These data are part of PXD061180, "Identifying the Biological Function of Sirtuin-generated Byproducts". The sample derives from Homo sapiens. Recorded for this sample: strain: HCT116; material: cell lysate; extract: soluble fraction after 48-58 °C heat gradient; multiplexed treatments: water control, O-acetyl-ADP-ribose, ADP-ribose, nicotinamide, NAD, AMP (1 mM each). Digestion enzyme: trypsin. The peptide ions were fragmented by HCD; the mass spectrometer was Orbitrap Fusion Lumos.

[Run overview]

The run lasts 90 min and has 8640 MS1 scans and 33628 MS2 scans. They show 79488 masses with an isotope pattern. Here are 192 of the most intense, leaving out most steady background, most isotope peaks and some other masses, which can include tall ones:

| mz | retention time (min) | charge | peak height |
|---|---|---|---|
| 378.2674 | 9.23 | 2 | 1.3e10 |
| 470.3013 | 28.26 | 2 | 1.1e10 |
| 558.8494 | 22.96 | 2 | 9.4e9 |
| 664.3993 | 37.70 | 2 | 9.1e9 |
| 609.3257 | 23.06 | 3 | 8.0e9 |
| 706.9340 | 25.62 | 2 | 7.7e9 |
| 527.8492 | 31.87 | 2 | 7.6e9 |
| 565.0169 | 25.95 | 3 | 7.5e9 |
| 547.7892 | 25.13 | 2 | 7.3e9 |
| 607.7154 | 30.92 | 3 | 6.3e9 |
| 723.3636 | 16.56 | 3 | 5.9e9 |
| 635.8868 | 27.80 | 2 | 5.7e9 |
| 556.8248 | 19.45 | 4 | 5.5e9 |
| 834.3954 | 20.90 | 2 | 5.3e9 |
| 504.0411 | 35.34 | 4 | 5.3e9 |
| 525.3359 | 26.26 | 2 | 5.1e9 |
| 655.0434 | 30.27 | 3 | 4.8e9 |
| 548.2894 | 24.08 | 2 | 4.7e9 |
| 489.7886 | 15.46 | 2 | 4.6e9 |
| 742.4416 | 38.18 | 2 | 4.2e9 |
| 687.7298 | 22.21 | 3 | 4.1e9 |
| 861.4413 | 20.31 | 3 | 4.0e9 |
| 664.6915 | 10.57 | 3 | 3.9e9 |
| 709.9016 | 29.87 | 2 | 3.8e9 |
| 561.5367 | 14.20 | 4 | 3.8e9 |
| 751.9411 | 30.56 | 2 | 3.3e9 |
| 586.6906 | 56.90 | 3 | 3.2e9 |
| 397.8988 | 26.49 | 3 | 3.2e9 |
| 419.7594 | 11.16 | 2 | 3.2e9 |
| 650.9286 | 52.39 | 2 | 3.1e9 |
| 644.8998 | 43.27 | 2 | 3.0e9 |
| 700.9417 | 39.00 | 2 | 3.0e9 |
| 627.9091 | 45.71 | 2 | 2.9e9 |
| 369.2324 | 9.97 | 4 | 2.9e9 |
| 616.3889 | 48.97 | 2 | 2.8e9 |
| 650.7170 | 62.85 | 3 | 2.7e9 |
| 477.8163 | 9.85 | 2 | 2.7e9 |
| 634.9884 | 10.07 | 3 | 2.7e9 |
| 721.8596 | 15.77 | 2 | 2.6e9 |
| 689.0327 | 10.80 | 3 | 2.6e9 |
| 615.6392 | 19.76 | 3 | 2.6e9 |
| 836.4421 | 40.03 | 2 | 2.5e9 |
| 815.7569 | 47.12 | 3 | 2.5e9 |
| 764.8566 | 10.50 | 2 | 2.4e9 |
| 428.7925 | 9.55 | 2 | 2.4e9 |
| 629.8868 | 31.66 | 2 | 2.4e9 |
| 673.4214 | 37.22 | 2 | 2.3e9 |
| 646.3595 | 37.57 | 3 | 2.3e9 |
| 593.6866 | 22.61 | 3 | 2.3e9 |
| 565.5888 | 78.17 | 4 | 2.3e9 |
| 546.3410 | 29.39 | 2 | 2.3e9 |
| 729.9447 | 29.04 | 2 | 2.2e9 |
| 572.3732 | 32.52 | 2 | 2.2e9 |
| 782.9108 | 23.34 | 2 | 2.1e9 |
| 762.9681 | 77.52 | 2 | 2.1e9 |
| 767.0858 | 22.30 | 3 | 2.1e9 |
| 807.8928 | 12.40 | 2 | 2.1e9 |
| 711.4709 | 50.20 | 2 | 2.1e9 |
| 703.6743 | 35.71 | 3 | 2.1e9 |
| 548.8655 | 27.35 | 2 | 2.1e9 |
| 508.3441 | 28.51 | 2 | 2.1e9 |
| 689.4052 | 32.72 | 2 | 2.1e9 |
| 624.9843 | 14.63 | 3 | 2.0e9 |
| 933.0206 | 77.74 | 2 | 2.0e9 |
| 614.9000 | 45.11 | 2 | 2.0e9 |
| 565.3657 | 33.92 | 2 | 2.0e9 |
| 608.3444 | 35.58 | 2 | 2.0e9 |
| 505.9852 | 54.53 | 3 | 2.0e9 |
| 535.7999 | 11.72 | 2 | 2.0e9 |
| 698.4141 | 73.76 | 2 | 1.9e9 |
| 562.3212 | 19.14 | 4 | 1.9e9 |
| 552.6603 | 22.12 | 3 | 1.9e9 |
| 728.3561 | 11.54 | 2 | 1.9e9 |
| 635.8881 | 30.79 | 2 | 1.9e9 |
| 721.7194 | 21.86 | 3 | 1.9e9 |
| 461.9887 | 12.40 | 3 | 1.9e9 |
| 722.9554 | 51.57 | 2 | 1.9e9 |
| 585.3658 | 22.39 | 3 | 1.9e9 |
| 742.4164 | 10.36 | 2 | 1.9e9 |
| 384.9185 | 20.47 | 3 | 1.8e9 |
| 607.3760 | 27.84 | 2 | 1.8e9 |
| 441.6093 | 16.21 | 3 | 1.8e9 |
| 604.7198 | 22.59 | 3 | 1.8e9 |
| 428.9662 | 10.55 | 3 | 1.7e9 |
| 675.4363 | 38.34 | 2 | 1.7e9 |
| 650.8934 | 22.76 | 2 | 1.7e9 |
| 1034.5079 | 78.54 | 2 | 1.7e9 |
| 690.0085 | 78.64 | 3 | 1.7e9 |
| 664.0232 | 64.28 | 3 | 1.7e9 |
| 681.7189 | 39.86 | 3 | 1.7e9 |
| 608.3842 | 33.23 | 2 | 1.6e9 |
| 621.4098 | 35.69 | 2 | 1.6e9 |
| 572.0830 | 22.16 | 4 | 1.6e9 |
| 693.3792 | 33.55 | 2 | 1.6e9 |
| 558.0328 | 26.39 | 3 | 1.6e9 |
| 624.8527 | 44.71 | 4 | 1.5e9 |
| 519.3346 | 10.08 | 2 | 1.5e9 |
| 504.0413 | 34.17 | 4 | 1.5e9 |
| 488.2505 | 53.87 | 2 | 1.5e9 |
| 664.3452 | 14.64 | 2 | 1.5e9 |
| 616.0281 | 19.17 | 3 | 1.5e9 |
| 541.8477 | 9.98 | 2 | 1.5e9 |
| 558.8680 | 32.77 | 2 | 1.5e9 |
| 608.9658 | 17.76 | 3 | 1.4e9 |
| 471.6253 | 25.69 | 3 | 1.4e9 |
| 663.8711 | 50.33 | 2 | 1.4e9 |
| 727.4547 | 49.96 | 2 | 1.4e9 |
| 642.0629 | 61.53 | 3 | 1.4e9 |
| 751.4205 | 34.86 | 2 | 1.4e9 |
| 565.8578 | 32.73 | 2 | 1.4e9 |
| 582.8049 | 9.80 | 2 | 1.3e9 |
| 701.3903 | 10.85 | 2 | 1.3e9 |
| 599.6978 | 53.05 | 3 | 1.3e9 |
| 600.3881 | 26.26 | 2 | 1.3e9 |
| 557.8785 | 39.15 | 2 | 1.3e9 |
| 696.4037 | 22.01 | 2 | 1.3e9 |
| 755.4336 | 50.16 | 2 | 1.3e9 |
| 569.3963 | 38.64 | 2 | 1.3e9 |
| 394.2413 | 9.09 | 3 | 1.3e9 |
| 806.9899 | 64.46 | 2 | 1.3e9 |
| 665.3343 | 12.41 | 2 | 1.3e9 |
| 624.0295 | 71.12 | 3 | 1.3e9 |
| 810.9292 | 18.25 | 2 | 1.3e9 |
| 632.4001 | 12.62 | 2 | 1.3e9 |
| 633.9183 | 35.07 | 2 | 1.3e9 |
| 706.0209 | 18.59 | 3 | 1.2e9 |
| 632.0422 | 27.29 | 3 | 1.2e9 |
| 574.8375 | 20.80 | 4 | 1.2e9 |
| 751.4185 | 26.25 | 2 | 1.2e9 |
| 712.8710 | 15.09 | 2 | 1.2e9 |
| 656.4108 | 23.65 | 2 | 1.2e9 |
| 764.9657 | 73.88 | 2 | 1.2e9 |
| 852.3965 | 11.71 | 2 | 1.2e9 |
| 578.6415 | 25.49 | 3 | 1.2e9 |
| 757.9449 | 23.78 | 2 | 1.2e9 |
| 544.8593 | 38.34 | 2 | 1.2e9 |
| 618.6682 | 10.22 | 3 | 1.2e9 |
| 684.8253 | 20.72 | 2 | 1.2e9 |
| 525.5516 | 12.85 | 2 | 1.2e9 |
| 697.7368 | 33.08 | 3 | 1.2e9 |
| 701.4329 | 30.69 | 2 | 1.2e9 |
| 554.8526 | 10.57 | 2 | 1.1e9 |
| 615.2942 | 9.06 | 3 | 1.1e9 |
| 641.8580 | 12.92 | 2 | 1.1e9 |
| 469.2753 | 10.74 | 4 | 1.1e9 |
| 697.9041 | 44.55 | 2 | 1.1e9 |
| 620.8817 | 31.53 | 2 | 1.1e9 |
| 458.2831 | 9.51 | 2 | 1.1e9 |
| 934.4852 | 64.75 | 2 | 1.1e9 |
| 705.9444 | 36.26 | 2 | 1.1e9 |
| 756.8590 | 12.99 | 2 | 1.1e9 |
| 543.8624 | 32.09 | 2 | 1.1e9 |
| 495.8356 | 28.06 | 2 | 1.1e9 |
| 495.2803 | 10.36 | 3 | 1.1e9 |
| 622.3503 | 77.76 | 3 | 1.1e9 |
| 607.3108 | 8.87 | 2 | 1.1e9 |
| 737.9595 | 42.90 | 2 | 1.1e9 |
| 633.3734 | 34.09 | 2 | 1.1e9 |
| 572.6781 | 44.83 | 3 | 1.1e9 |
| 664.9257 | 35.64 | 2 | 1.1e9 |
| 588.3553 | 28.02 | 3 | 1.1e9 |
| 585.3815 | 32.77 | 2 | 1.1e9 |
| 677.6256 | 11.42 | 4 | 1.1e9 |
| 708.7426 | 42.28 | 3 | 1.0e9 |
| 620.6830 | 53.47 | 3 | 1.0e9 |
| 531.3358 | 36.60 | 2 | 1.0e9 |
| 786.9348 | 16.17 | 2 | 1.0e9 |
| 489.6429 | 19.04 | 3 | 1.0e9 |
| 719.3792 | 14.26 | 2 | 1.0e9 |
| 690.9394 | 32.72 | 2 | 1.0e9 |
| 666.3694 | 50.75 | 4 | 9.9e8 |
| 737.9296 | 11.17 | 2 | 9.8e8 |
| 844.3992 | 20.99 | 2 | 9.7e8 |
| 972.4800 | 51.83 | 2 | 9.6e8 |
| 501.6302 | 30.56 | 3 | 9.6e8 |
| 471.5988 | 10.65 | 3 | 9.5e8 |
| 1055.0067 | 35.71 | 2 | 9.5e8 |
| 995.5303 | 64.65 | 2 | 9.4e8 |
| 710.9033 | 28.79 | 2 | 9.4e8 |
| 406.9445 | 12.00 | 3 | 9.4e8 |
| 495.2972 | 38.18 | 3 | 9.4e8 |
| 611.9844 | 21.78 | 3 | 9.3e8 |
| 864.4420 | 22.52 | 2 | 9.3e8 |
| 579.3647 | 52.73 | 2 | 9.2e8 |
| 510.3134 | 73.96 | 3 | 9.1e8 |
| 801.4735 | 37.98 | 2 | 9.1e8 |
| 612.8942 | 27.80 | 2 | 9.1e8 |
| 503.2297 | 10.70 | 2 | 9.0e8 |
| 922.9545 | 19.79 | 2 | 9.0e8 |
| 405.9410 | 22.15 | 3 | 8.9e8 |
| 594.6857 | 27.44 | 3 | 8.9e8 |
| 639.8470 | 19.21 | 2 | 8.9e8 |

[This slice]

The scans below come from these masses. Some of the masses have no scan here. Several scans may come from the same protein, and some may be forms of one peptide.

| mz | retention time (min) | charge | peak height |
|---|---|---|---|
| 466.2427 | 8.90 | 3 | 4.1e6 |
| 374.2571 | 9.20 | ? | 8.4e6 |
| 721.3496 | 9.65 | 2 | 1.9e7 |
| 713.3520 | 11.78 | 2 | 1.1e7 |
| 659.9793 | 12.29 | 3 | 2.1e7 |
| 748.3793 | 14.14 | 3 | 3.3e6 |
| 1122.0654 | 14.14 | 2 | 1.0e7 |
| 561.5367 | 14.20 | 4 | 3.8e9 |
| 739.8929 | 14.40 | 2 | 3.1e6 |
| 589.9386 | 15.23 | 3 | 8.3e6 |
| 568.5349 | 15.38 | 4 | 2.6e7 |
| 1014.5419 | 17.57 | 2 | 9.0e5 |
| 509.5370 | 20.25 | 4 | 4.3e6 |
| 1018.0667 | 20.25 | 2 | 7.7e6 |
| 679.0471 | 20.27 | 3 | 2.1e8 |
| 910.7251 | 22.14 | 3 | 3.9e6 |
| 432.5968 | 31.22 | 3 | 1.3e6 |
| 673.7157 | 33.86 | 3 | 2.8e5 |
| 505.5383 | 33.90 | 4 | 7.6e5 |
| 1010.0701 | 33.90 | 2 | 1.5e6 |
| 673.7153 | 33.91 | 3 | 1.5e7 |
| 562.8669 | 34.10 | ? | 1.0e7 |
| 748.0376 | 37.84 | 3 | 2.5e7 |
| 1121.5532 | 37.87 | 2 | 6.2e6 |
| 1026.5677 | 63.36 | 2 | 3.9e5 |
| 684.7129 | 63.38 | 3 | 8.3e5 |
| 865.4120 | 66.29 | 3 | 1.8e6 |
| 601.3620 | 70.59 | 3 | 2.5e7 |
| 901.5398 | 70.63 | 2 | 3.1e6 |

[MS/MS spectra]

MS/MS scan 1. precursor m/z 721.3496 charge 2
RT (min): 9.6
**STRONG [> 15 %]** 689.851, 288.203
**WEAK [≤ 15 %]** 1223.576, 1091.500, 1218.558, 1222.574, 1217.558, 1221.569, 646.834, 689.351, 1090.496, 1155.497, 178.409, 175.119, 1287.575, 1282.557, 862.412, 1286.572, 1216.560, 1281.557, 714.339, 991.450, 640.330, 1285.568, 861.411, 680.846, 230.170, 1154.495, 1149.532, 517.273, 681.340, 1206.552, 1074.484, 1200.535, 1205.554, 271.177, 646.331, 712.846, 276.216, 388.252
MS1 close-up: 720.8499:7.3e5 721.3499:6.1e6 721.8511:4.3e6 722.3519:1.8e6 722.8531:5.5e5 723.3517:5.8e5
Hits:
- [TMTpro]-M[Oxidation]EGGTENDLR: very likely, 90%
Source protein: Serrate RNA effector molecule homolog (SRRT, Q9BXP5)
Peaks accounted for: y1 = 175.12, y2-NH3 = 271.18, y2 = 288.20, y4 = 517.27, p-CH4SO++ = 689.35, y8 = 861.41, b8-CH4SO = 1090.50, b8 = 1154.50

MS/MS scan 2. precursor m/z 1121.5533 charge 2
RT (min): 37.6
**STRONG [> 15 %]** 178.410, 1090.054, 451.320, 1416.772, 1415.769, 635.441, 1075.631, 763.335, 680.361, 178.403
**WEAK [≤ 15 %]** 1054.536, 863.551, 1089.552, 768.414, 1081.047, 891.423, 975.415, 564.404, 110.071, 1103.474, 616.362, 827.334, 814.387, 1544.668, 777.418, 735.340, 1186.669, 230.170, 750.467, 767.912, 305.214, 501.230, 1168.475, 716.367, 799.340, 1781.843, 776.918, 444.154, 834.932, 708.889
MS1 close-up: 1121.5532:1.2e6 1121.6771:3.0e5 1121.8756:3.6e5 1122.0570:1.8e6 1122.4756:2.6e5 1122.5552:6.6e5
Hits:
- [Acetyl]-M[Oxidation]NGTLDHPDQPDLDAIK[TMTpro]: near certain, 99%
Source protein: CUGBP Elav-like family member 1 (CELF1, Q92879)
Peaks accounted for: H immonium = 110.07, cleaved tag = 305.21, b4-H2O = 444.15, y1 = 451.32, y2 = 564.40, y3 = 635.44, y4 = 750.47, b7-CH4SO = 763.34, y11-H2O++ = 767.91, y11-H2O++ M+1 = 768.41, y11++ = 776.92, y11++ M+1 = 777.42, a7 = 799.34, b7 = 827.33, y5 = 863.55, b9-CH4SO = 975.42, y7 = 1075.63, p-CH4SO++ = 1089.55, b10-CH4SO = 1103.47, y8-NH3 = 1186.67, y10 = 1415.77, y10 M+1 = 1416.77

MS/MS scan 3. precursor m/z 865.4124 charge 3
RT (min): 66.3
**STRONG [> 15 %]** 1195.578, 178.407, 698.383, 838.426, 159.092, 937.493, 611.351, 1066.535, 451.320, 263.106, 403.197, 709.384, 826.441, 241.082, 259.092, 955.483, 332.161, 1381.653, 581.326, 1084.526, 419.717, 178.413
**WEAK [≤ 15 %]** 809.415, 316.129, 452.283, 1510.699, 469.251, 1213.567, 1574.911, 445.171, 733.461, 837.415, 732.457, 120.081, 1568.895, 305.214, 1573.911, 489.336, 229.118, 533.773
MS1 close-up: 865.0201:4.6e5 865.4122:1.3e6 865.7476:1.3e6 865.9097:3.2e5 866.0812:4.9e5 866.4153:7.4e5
Hits:
- [TMTpro]-FEQEVEEWEEEQSC[Carbamidomethyl]K[TMTpro]: near certain, 99%
Source protein: Ubiquitin carboxyl-terminal hydrolase 28 (USP28, Q96RU2)
Peaks accounted for: F immonium = 120.08, W immonium = 159.09, internal EV = 229.12, internal EE-H2O = 241.08, internal EE = 259.09, cleaved tag = 305.21, internal EW = 316.13, internal EEW = 445.17, y1 = 451.32, b1 = 452.28, b2 = 581.33, y2 = 611.35, y3 = 698.38, b3 = 709.38, y4-NH3 = 809.42, y4 = 826.44, b4 = 838.43, b5 = 937.49, y5 = 955.48, b6 = 1066.54, y6 = 1084.53, b7 = 1195.58, y7 = 1213.57, b8 = 1381.65, b9 = 1510.70

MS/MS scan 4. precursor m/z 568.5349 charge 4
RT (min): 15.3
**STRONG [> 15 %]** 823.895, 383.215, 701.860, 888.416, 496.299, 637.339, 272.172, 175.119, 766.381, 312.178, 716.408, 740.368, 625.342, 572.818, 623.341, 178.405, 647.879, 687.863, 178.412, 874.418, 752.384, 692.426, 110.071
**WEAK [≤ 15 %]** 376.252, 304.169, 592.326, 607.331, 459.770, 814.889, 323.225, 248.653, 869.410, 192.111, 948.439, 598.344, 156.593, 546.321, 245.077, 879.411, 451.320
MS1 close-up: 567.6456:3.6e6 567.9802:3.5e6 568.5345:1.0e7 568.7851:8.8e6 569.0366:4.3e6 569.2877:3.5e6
Hits:
- [TMTpro]-ATS[Formyl]LGRPEEEEDELAHR: toss-up, 55%
- [TMTpro]-AT[Formyl]SLGRPEEEEDELAHR: long shot, 30%
The peaks do not settle the modification site.
Source protein: Oxygen-dependent coproporphyrinogen-III oxidase, mitochondrial (CPOX, P36551)
Peaks accounted for under the best match: H immonium = 110.07, y2++ = 156.59, y1 = 175.12, y3++ = 192.11, internal ED = 245.08, y4++ = 248.65, y5-H2O++ = 304.17, y2 = 312.18, b1 = 376.25, y3 = 383.22, b6++ = 459.77, y4 = 496.30, b8++ = 572.82, b3 = 592.33, y5-H2O = 607.33, y5 = 625.34, b9++ = 637.34, b10++ = 701.86, y6 = 740.37, b11++ = 766.38, b12-H2O++ = 814.89, b12++ = 823.90, y7 = 869.41, b13-H2O++ = 879.41, b13++ = 888.42, y16++ = 948.44

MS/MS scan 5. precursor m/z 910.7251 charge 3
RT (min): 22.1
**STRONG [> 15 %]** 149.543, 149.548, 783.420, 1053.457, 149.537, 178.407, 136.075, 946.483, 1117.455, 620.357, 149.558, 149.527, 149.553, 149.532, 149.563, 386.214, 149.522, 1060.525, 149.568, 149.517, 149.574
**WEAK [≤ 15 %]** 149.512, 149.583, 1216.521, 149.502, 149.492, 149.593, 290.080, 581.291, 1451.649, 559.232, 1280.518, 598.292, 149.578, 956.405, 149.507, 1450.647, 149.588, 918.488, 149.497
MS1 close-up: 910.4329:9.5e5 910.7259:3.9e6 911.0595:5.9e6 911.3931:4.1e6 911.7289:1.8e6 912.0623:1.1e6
Hits:
- [TMTpro]-SLDYYNTC[Carbamidomethyl]EYPNEDEM[Oxidation]PNR: very likely, 90%
Source protein: Serrate RNA effector molecule homolog (SRRT, Q9BXP5)
Peaks accounted for: Y immonium = 136.08, y3 = 386.21, y9++ = 559.23, y5-CH4SO = 598.29, b3 = 620.36, b4 = 783.42, a5 = 918.49, b5 = 946.48, y8-CH4SO = 956.41, y9-CH4SO = 1053.46, b6 = 1060.53, y9 = 1117.46, y10-CH4SO = 1216.52, y10 = 1280.52, b9 = 1450.65, b9 M+1 = 1451.65

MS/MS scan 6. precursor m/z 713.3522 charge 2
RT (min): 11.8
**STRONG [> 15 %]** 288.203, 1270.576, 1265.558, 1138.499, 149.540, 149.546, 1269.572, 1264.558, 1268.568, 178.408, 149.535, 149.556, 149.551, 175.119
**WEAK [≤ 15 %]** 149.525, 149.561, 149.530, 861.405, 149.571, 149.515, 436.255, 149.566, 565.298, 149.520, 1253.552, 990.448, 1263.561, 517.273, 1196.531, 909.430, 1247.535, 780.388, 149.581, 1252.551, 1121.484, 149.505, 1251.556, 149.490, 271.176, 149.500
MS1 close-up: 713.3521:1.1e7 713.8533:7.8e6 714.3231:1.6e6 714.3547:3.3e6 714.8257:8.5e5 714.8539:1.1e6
Compared with scan 1, this peptide measures about 15.99 Da lighter. Shared peaks include scan 1's y1, y2, y4 and y8. Shifted by that mass: that scan's b8 to 1138.50.
Hits:
- [TMTpro]-MEGGTENDLR: near certain, 99%
Source protein: Serrate RNA effector molecule homolog (SRRT, Q9BXP5)
Peaks accounted for: y1 = 175.12, y2-NH3 = 271.18, y2 = 288.20, b1 = 436.26, y4 = 517.27, b2 = 565.30, b5 = 780.39, y8 = 861.41, b6 = 909.43, y9 = 990.45, b8 = 1138.50

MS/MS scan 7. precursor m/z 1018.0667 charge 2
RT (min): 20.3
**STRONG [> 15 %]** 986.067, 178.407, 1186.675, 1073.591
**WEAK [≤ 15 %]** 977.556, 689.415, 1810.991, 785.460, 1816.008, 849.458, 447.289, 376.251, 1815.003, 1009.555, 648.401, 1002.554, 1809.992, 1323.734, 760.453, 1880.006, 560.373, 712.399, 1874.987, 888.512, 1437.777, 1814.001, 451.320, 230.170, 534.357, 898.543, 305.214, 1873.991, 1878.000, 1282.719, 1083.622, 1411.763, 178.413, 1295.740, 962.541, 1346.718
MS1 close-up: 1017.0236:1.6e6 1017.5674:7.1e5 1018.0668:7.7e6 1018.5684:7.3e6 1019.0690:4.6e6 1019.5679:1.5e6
Hits:
- [TMTpro]-AALEAQNALHNM[Oxidation]K[TMTpro]: near certain, 99%
Source protein: CUGBP Elav-like family member 1 (CELF1, Q92879)
Peaks accounted for: cleaved tag = 305.21, b1 = 376.25, b2 = 447.29, y1 = 451.32, y2-CH4SO = 534.36, b3 = 560.37, y3-CH4SO = 648.40, b4 = 689.42, y3 = 712.40, b5 = 760.45, y4-CH4SO = 785.46, y4 = 849.46, b6 = 888.51, y5-CH4SO = 898.54, y5 = 962.54, p-CH4SO++ = 986.07, b7 = 1002.55, p-NH3++ = 1009.56, b8 = 1073.59, y7-CH4SO = 1083.62, b9 = 1186.68, y9-CH4SO = 1282.72, a10 = 1295.74, b10 = 1323.73, y9 = 1346.72, y10-CH4SO = 1411.76, b11 = 1437.78

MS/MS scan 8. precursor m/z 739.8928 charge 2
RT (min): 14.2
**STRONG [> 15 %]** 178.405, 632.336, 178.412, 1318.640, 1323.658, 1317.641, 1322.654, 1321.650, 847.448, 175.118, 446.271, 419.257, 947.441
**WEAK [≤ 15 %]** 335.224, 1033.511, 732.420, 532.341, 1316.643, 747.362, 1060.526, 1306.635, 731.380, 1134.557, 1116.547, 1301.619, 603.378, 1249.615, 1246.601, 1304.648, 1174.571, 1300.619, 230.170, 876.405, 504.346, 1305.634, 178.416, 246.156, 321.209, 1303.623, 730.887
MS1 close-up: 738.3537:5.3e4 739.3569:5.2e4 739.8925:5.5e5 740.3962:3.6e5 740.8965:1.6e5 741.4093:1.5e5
Hits:
- [TMTpro]-NLAEDGETVAR: near certain, 99%
Source protein: RCC1 domain-containing protein 1 (RCCD1, A6NED2)
Peaks accounted for: y1 = 175.12, y2 = 246.16, b1 = 419.26, y4 = 446.27, a2 = 504.35, b2 = 532.34, b3 = 603.38, y6 = 632.34, p-H2O++ = 730.89, p-NH3++ = 731.38, b4 = 732.42, y7 = 747.36, b5 = 847.45, y8 = 876.41, y9 = 947.44, b7 = 1033.51, y10 = 1060.53, b8-H2O = 1116.55, b8 = 1134.56

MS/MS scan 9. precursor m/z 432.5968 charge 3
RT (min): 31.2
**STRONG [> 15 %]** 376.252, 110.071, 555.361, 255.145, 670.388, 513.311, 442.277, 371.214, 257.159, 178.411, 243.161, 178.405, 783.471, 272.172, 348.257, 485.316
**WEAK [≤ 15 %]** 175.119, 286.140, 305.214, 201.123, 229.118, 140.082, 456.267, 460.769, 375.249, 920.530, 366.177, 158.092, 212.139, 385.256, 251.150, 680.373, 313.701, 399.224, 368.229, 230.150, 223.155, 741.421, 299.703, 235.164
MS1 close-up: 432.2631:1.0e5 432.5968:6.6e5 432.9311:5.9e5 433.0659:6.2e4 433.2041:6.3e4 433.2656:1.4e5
Hits:
- [TMTpro]-AHLDIGLPR: near certain, 99%
Source protein: Partitioning defective 6 homolog gamma (PARD6G, Q9BYG4)
Peaks accounted for: H immonium = 110.07, y1-NH3 = 158.09, y1 = 175.12, internal LD-CO = 201.12, internal HL-CO = 223.16, internal LD = 229.12, internal HL = 251.15, y2-NH3 = 255.15, b2++ = 257.16, y2 = 272.17, internal DIG = 286.14, cleaved tag = 305.21, b3++ = 313.70, a1 = 348.26, internal HLD = 366.18, y3-NH3 = 368.23, b4++ = 371.21, b1 = 376.25, y3 = 385.26, internal LDIG = 399.22, y4 = 442.28, b6++ = 456.27, y8++ = 460.77, a2 = 485.32, b2 = 513.31, y5 = 555.36, y6 = 670.39, b4 = 741.42, y7 = 783.47, y8 = 920.53

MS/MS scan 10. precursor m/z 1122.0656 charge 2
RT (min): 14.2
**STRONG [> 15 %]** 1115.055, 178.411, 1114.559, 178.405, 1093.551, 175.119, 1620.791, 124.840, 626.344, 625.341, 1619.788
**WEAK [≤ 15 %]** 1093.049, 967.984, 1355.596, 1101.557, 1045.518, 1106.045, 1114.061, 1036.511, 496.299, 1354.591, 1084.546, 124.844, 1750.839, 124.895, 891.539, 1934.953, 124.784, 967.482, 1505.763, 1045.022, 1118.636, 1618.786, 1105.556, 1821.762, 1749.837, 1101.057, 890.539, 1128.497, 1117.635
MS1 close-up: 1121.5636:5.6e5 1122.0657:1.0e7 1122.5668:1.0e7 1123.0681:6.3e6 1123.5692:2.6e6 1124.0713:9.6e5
Hits:
- [TMTpro]-ATSLGRPEEEEDELAHR: very likely, 90%
Source protein: Oxygen-dependent coproporphyrinogen-III oxidase, mitochondrial (CPOX, P36551)
Peaks accounted for: y1 = 175.12, y4 = 496.30, y5 = 625.34, b6 = 890.54, b12 = 1618.79

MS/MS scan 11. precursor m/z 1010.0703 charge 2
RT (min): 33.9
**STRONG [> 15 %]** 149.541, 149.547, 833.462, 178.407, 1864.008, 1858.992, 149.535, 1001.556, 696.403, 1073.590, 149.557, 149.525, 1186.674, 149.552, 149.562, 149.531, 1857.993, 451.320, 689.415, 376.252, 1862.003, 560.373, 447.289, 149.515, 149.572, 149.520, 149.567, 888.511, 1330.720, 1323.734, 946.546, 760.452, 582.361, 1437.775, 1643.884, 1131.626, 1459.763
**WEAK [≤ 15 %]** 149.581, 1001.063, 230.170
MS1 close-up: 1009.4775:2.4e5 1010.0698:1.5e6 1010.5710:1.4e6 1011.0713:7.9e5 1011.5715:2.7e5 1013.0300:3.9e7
Against scan 7, this peptide measures about 15.99 Da lighter. The peaks in common include that scan's b4, b5, b6, b8, b9, b10, b11 and y1. Shifted by that mass: that scan's y3 to 696.40, y4 to 833.46, y5 to 946.55, y9 to 1330.72.
Hits:
- [TMTpro]-AALEAQNALHNMK[TMTpro]: near certain, 99%
Source protein: CUGBP Elav-like family member 1 (CELF1, Q92879)
Peaks accounted for: b1 = 376.25, b2 = 447.29, y1 = 451.32, b3 = 560.37, y2 = 582.36, b4 = 689.42, y3 = 696.40, b5 = 760.45, y4 = 833.46, b6 = 888.51, y5 = 946.55, p-H2O++ = 1001.06, p-NH3++ = 1001.56, b8 = 1073.59, y7 = 1131.63, b9 = 1186.67, b10 = 1323.73, y9 = 1330.72, b11 = 1437.78, y10 = 1459.76, y12 = 1643.88

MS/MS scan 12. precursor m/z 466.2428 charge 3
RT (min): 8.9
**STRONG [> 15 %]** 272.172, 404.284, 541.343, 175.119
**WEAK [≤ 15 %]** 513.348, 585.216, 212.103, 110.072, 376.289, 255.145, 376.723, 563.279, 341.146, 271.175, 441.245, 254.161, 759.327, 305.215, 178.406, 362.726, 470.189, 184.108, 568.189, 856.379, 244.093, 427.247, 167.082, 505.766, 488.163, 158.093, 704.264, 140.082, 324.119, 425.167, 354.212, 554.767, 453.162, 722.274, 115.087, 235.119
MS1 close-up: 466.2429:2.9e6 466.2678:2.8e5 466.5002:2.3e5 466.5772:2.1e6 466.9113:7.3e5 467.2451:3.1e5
Hits:
- [TMTpro]-VHPNEEDPR: near certain, 99%
Source protein: E3 ubiquitin-protein ligase UBR2 (UBR2, Q8IWV8)
Peaks accounted for: H immonium = 110.07, y1-NH3 = 158.09, y1 = 175.12, internal PN-CO = 184.11, internal PN = 212.10, internal HP = 235.12, internal NE = 244.09, y2-H2O = 254.16, y2-NH3 = 255.15, b2++ = 271.18, y2 = 272.17, cleaved tag = 305.22, internal PNE = 341.15, a1 = 376.29, b4++ = 376.72, b1 = 404.28, b5++ = 441.25, internal PNEE = 470.19, internal NEED = 488.16, b6++ = 505.77, a2 = 513.35, b2 = 541.34, b7-NH3++ = 554.77, b7++ = 563.28, internal PNEED = 585.22, y6 = 759.33, y7 = 856.38

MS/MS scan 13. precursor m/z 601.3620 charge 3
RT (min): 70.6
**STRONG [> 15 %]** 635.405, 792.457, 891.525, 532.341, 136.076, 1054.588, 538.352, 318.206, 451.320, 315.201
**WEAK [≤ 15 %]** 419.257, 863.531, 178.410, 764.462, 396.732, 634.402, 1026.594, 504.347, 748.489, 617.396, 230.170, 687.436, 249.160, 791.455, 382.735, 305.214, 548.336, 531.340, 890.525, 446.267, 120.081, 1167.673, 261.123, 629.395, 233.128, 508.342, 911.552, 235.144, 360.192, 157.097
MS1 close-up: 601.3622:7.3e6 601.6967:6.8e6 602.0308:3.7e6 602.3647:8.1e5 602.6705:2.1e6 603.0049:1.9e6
Hits:
- [TMTpro]-NLPYVYIPSK[TMTpro]: near certain, 99%
Source protein: H/ACA ribonucleoprotein complex subunit 2 (NHP2, Q9NX24)
Peaks accounted for: Y immonium = 136.08, internal PY-CO = 233.13, internal PY = 261.12, cleaved tag = 305.21, y3++ = 318.21, internal PYV = 360.19, b1 = 419.26, y1 = 451.32, a2 = 504.35, b2 = 532.34, y2 = 538.35, y3-H2O = 617.40, b3 = 629.40, y3 = 635.41, y4 = 748.49, a4 = 764.46, b4 = 792.46, a5 = 863.53, b5 = 891.53, y5 = 911.55, a6 = 1026.59, b6 = 1054.59, b7 = 1167.67

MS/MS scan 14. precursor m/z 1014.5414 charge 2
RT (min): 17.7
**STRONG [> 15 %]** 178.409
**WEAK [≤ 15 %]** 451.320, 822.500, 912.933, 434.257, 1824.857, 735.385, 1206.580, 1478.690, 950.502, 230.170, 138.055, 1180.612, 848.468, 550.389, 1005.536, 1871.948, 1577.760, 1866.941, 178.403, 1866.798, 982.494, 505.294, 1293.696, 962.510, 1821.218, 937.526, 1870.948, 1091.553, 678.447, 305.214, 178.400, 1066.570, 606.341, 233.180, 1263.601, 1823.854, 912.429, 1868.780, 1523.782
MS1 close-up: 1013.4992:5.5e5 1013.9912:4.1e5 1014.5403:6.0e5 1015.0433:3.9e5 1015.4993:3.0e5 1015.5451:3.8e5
Hits:
- [TMTpro]-EATELNEDGSQVK[TMTpro]: near certain, 99%
Source protein: RCC1 domain-containing protein 1 (RCCD1, A6NED2)
Peaks accounted for: cleaved tag = 305.21, b1 = 434.26, y1 = 451.32, b2 = 505.29, y2 = 550.39, b3 = 606.34, y3 = 678.45, b4 = 735.39, y5 = 822.50, b5 = 848.47, y6 = 937.53, b6 = 962.51, p-H2O++ = 1005.54, y7 = 1066.57, b7 = 1091.55, y8 = 1180.61, b8 = 1206.58, b9 = 1263.60, y9 = 1293.70, b11 = 1478.69, y11 = 1523.78, b12 = 1577.76

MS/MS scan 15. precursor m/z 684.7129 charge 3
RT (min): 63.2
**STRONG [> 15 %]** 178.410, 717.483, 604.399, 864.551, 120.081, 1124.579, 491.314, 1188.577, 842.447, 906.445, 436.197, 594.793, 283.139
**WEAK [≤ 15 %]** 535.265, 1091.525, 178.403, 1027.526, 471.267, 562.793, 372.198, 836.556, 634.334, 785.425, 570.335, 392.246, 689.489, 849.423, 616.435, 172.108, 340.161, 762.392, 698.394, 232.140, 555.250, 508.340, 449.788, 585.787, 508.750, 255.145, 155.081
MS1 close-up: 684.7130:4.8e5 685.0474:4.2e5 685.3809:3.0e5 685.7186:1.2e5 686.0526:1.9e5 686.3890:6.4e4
Hits:
- [TMTpro]-SVLLFPGQGSQVVGM[Oxidation]GR: near certain, 99%
Source protein: Malonyl-CoA-acyl carrier protein transacylase, mitochondrial (MCAT, Q8IVS2)
Peaks accounted for: F immonium = 120.08, internal PG = 155.08, y2 = 232.14, internal PGQ = 283.14, internal PGQG = 340.16, y4-CH4SO = 372.20, b1 = 392.25, y4 = 436.20, y5-CH4SO = 471.27, b2 = 491.31, y10-H2O++ = 508.75, y5 = 535.27, internal PGQGSQ = 555.25, y12-CH4SO++ = 562.79, y6-CH4SO = 570.34, y12-H2O++ = 585.79, y12++ = 594.79, b3 = 604.40, y6 = 634.33, a4 = 689.49, y7-CH4SO = 698.39, b4 = 717.48, y7 = 762.39, y8-CH4SO = 785.43, a5 = 836.56, y9-CH4SO = 842.45, y8 = 849.42, b5 = 864.55, y9 = 906.45, y11-CH4SO = 1027.53, y11 = 1091.53, y12-CH4SO = 1124.58, y12 = 1188.58

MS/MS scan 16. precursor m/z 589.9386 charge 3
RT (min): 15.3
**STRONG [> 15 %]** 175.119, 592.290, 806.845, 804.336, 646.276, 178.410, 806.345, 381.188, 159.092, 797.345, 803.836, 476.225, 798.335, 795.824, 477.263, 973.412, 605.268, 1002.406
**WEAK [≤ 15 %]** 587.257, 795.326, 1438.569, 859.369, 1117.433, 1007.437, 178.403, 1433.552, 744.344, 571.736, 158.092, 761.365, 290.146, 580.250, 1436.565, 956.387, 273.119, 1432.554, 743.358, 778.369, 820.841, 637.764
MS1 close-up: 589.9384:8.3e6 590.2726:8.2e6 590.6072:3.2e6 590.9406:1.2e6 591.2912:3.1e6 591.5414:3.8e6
Hits:
- [TMTpro]-GDDWNDREWDR: near certain, 99%
Source protein: Serrate RNA effector molecule homolog (SRRT, Q9BXP5)
Peaks accounted for: y1-NH3 = 158.09, W immonium = 159.09, y1 = 175.12, y2-NH3 = 273.12, y2 = 290.15, y5++ = 381.19, y3 = 476.23, b2 = 477.26, y8-NH3++ = 580.25, y4-H2O = 587.26, b3 = 592.29, y4 = 605.27, y9-NH3++ = 637.76, y9++ = 646.28, y5-H2O = 743.36, y5-NH3 = 744.34, y5 = 761.37, b4 = 778.37, b10++ = 797.35, y6-NH3 = 859.37, y7-NH3 = 973.41, b6 = 1007.44

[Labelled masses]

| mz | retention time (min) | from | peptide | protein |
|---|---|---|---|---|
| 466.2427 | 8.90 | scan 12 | [TMTpro]-VHPNEEDPR | UBR2 |
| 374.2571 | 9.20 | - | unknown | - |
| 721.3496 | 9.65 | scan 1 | [TMTpro]-M[Oxidation]EGGTENDLR | SRRT |
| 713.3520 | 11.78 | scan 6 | [TMTpro]-MEGGTENDLR | SRRT |
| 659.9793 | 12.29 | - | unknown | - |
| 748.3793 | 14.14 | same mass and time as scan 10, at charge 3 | [TMTpro]-ATSLGRPEEEEDELAHR | CPOX |
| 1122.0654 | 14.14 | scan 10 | [TMTpro]-ATSLGRPEEEEDELAHR | CPOX |
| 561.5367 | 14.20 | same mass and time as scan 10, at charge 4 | [TMTpro]-ATSLGRPEEEEDELAHR | CPOX |
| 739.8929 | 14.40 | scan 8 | [TMTpro]-NLAEDGETVAR | RCCD1 |
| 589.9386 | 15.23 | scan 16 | [TMTpro]-GDDWNDREWDR | SRRT |
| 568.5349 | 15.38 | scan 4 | [TMTpro]-ATS[Formyl]LGRPEEEEDELAHR (site uncertain) | CPOX |
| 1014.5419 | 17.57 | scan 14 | [TMTpro]-EATELNEDGSQVK[TMTpro] | RCCD1 |
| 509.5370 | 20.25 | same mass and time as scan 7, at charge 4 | [TMTpro]-AALEAQNALHNM[Oxidation]K[TMTpro] | CELF1 |
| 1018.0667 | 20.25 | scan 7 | [TMTpro]-AALEAQNALHNM[Oxidation]K[TMTpro] | CELF1 |
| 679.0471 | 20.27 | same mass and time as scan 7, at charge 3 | [TMTpro]-AALEAQNALHNM[Oxidation]K[TMTpro] | CELF1 |
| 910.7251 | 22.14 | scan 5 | [TMTpro]-SLDYYNTC[Carbamidomethyl]EYPNEDEM[Oxidation]PNR | SRRT |
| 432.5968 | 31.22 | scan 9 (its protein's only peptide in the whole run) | [TMTpro]-AHLDIGLPR | PARD6G (rests on one peptide) |
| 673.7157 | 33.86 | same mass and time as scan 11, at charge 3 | [TMTpro]-AALEAQNALHNMK[TMTpro] | CELF1 |
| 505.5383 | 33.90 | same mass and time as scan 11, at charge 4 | [TMTpro]-AALEAQNALHNMK[TMTpro] | CELF1 |
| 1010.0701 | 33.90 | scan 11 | [TMTpro]-AALEAQNALHNMK[TMTpro] | CELF1 |
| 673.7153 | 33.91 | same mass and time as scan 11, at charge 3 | [TMTpro]-AALEAQNALHNMK[TMTpro] | CELF1 |
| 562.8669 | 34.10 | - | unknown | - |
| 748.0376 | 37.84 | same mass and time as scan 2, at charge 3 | [Acetyl]-M[Oxidation]NGTLDHPDQPDLDAIK[TMTpro] | CELF1 |
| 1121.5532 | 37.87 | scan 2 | [Acetyl]-M[Oxidation]NGTLDHPDQPDLDAIK[TMTpro] | CELF1 |
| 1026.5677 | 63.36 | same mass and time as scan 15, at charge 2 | [TMTpro]-SVLLFPGQGSQVVGM[Oxidation]GR | MCAT |
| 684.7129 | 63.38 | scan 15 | [TMTpro]-SVLLFPGQGSQVVGM[Oxidation]GR | MCAT |
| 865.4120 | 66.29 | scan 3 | [TMTpro]-FEQEVEEWEEEQSC[Carbamidomethyl]K[TMTpro] | USP28 |
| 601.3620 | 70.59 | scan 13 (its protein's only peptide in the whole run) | [TMTpro]-NLPYVYIPSK[TMTpro] | NHP2 (rests on one peptide) |
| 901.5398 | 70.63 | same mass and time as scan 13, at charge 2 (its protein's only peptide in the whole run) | [TMTpro]-NLPYVYIPSK[TMTpro] | NHP2 (rests on one peptide) |

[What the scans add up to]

- Scans 1, 5, 6 and 16: 3 peptides of Serrate RNA effector molecule homolog (SRRT, Q9BXP5). These scans cover residues 35-45, 257-266 and 621-639 of its 876 residues.
- Scans 2, 7 and 11: 2 peptides of CUGBP Elav-like family member 1 (CELF1, Q92879). These scans cover residues 1-17 and 71-83 of its 486 residues.
- Scans 8 and 14: 2 peptides of RCC1 domain-containing protein 1 (RCCD1, A6NED2). These scans cover residues 248-271 of its 376 residues.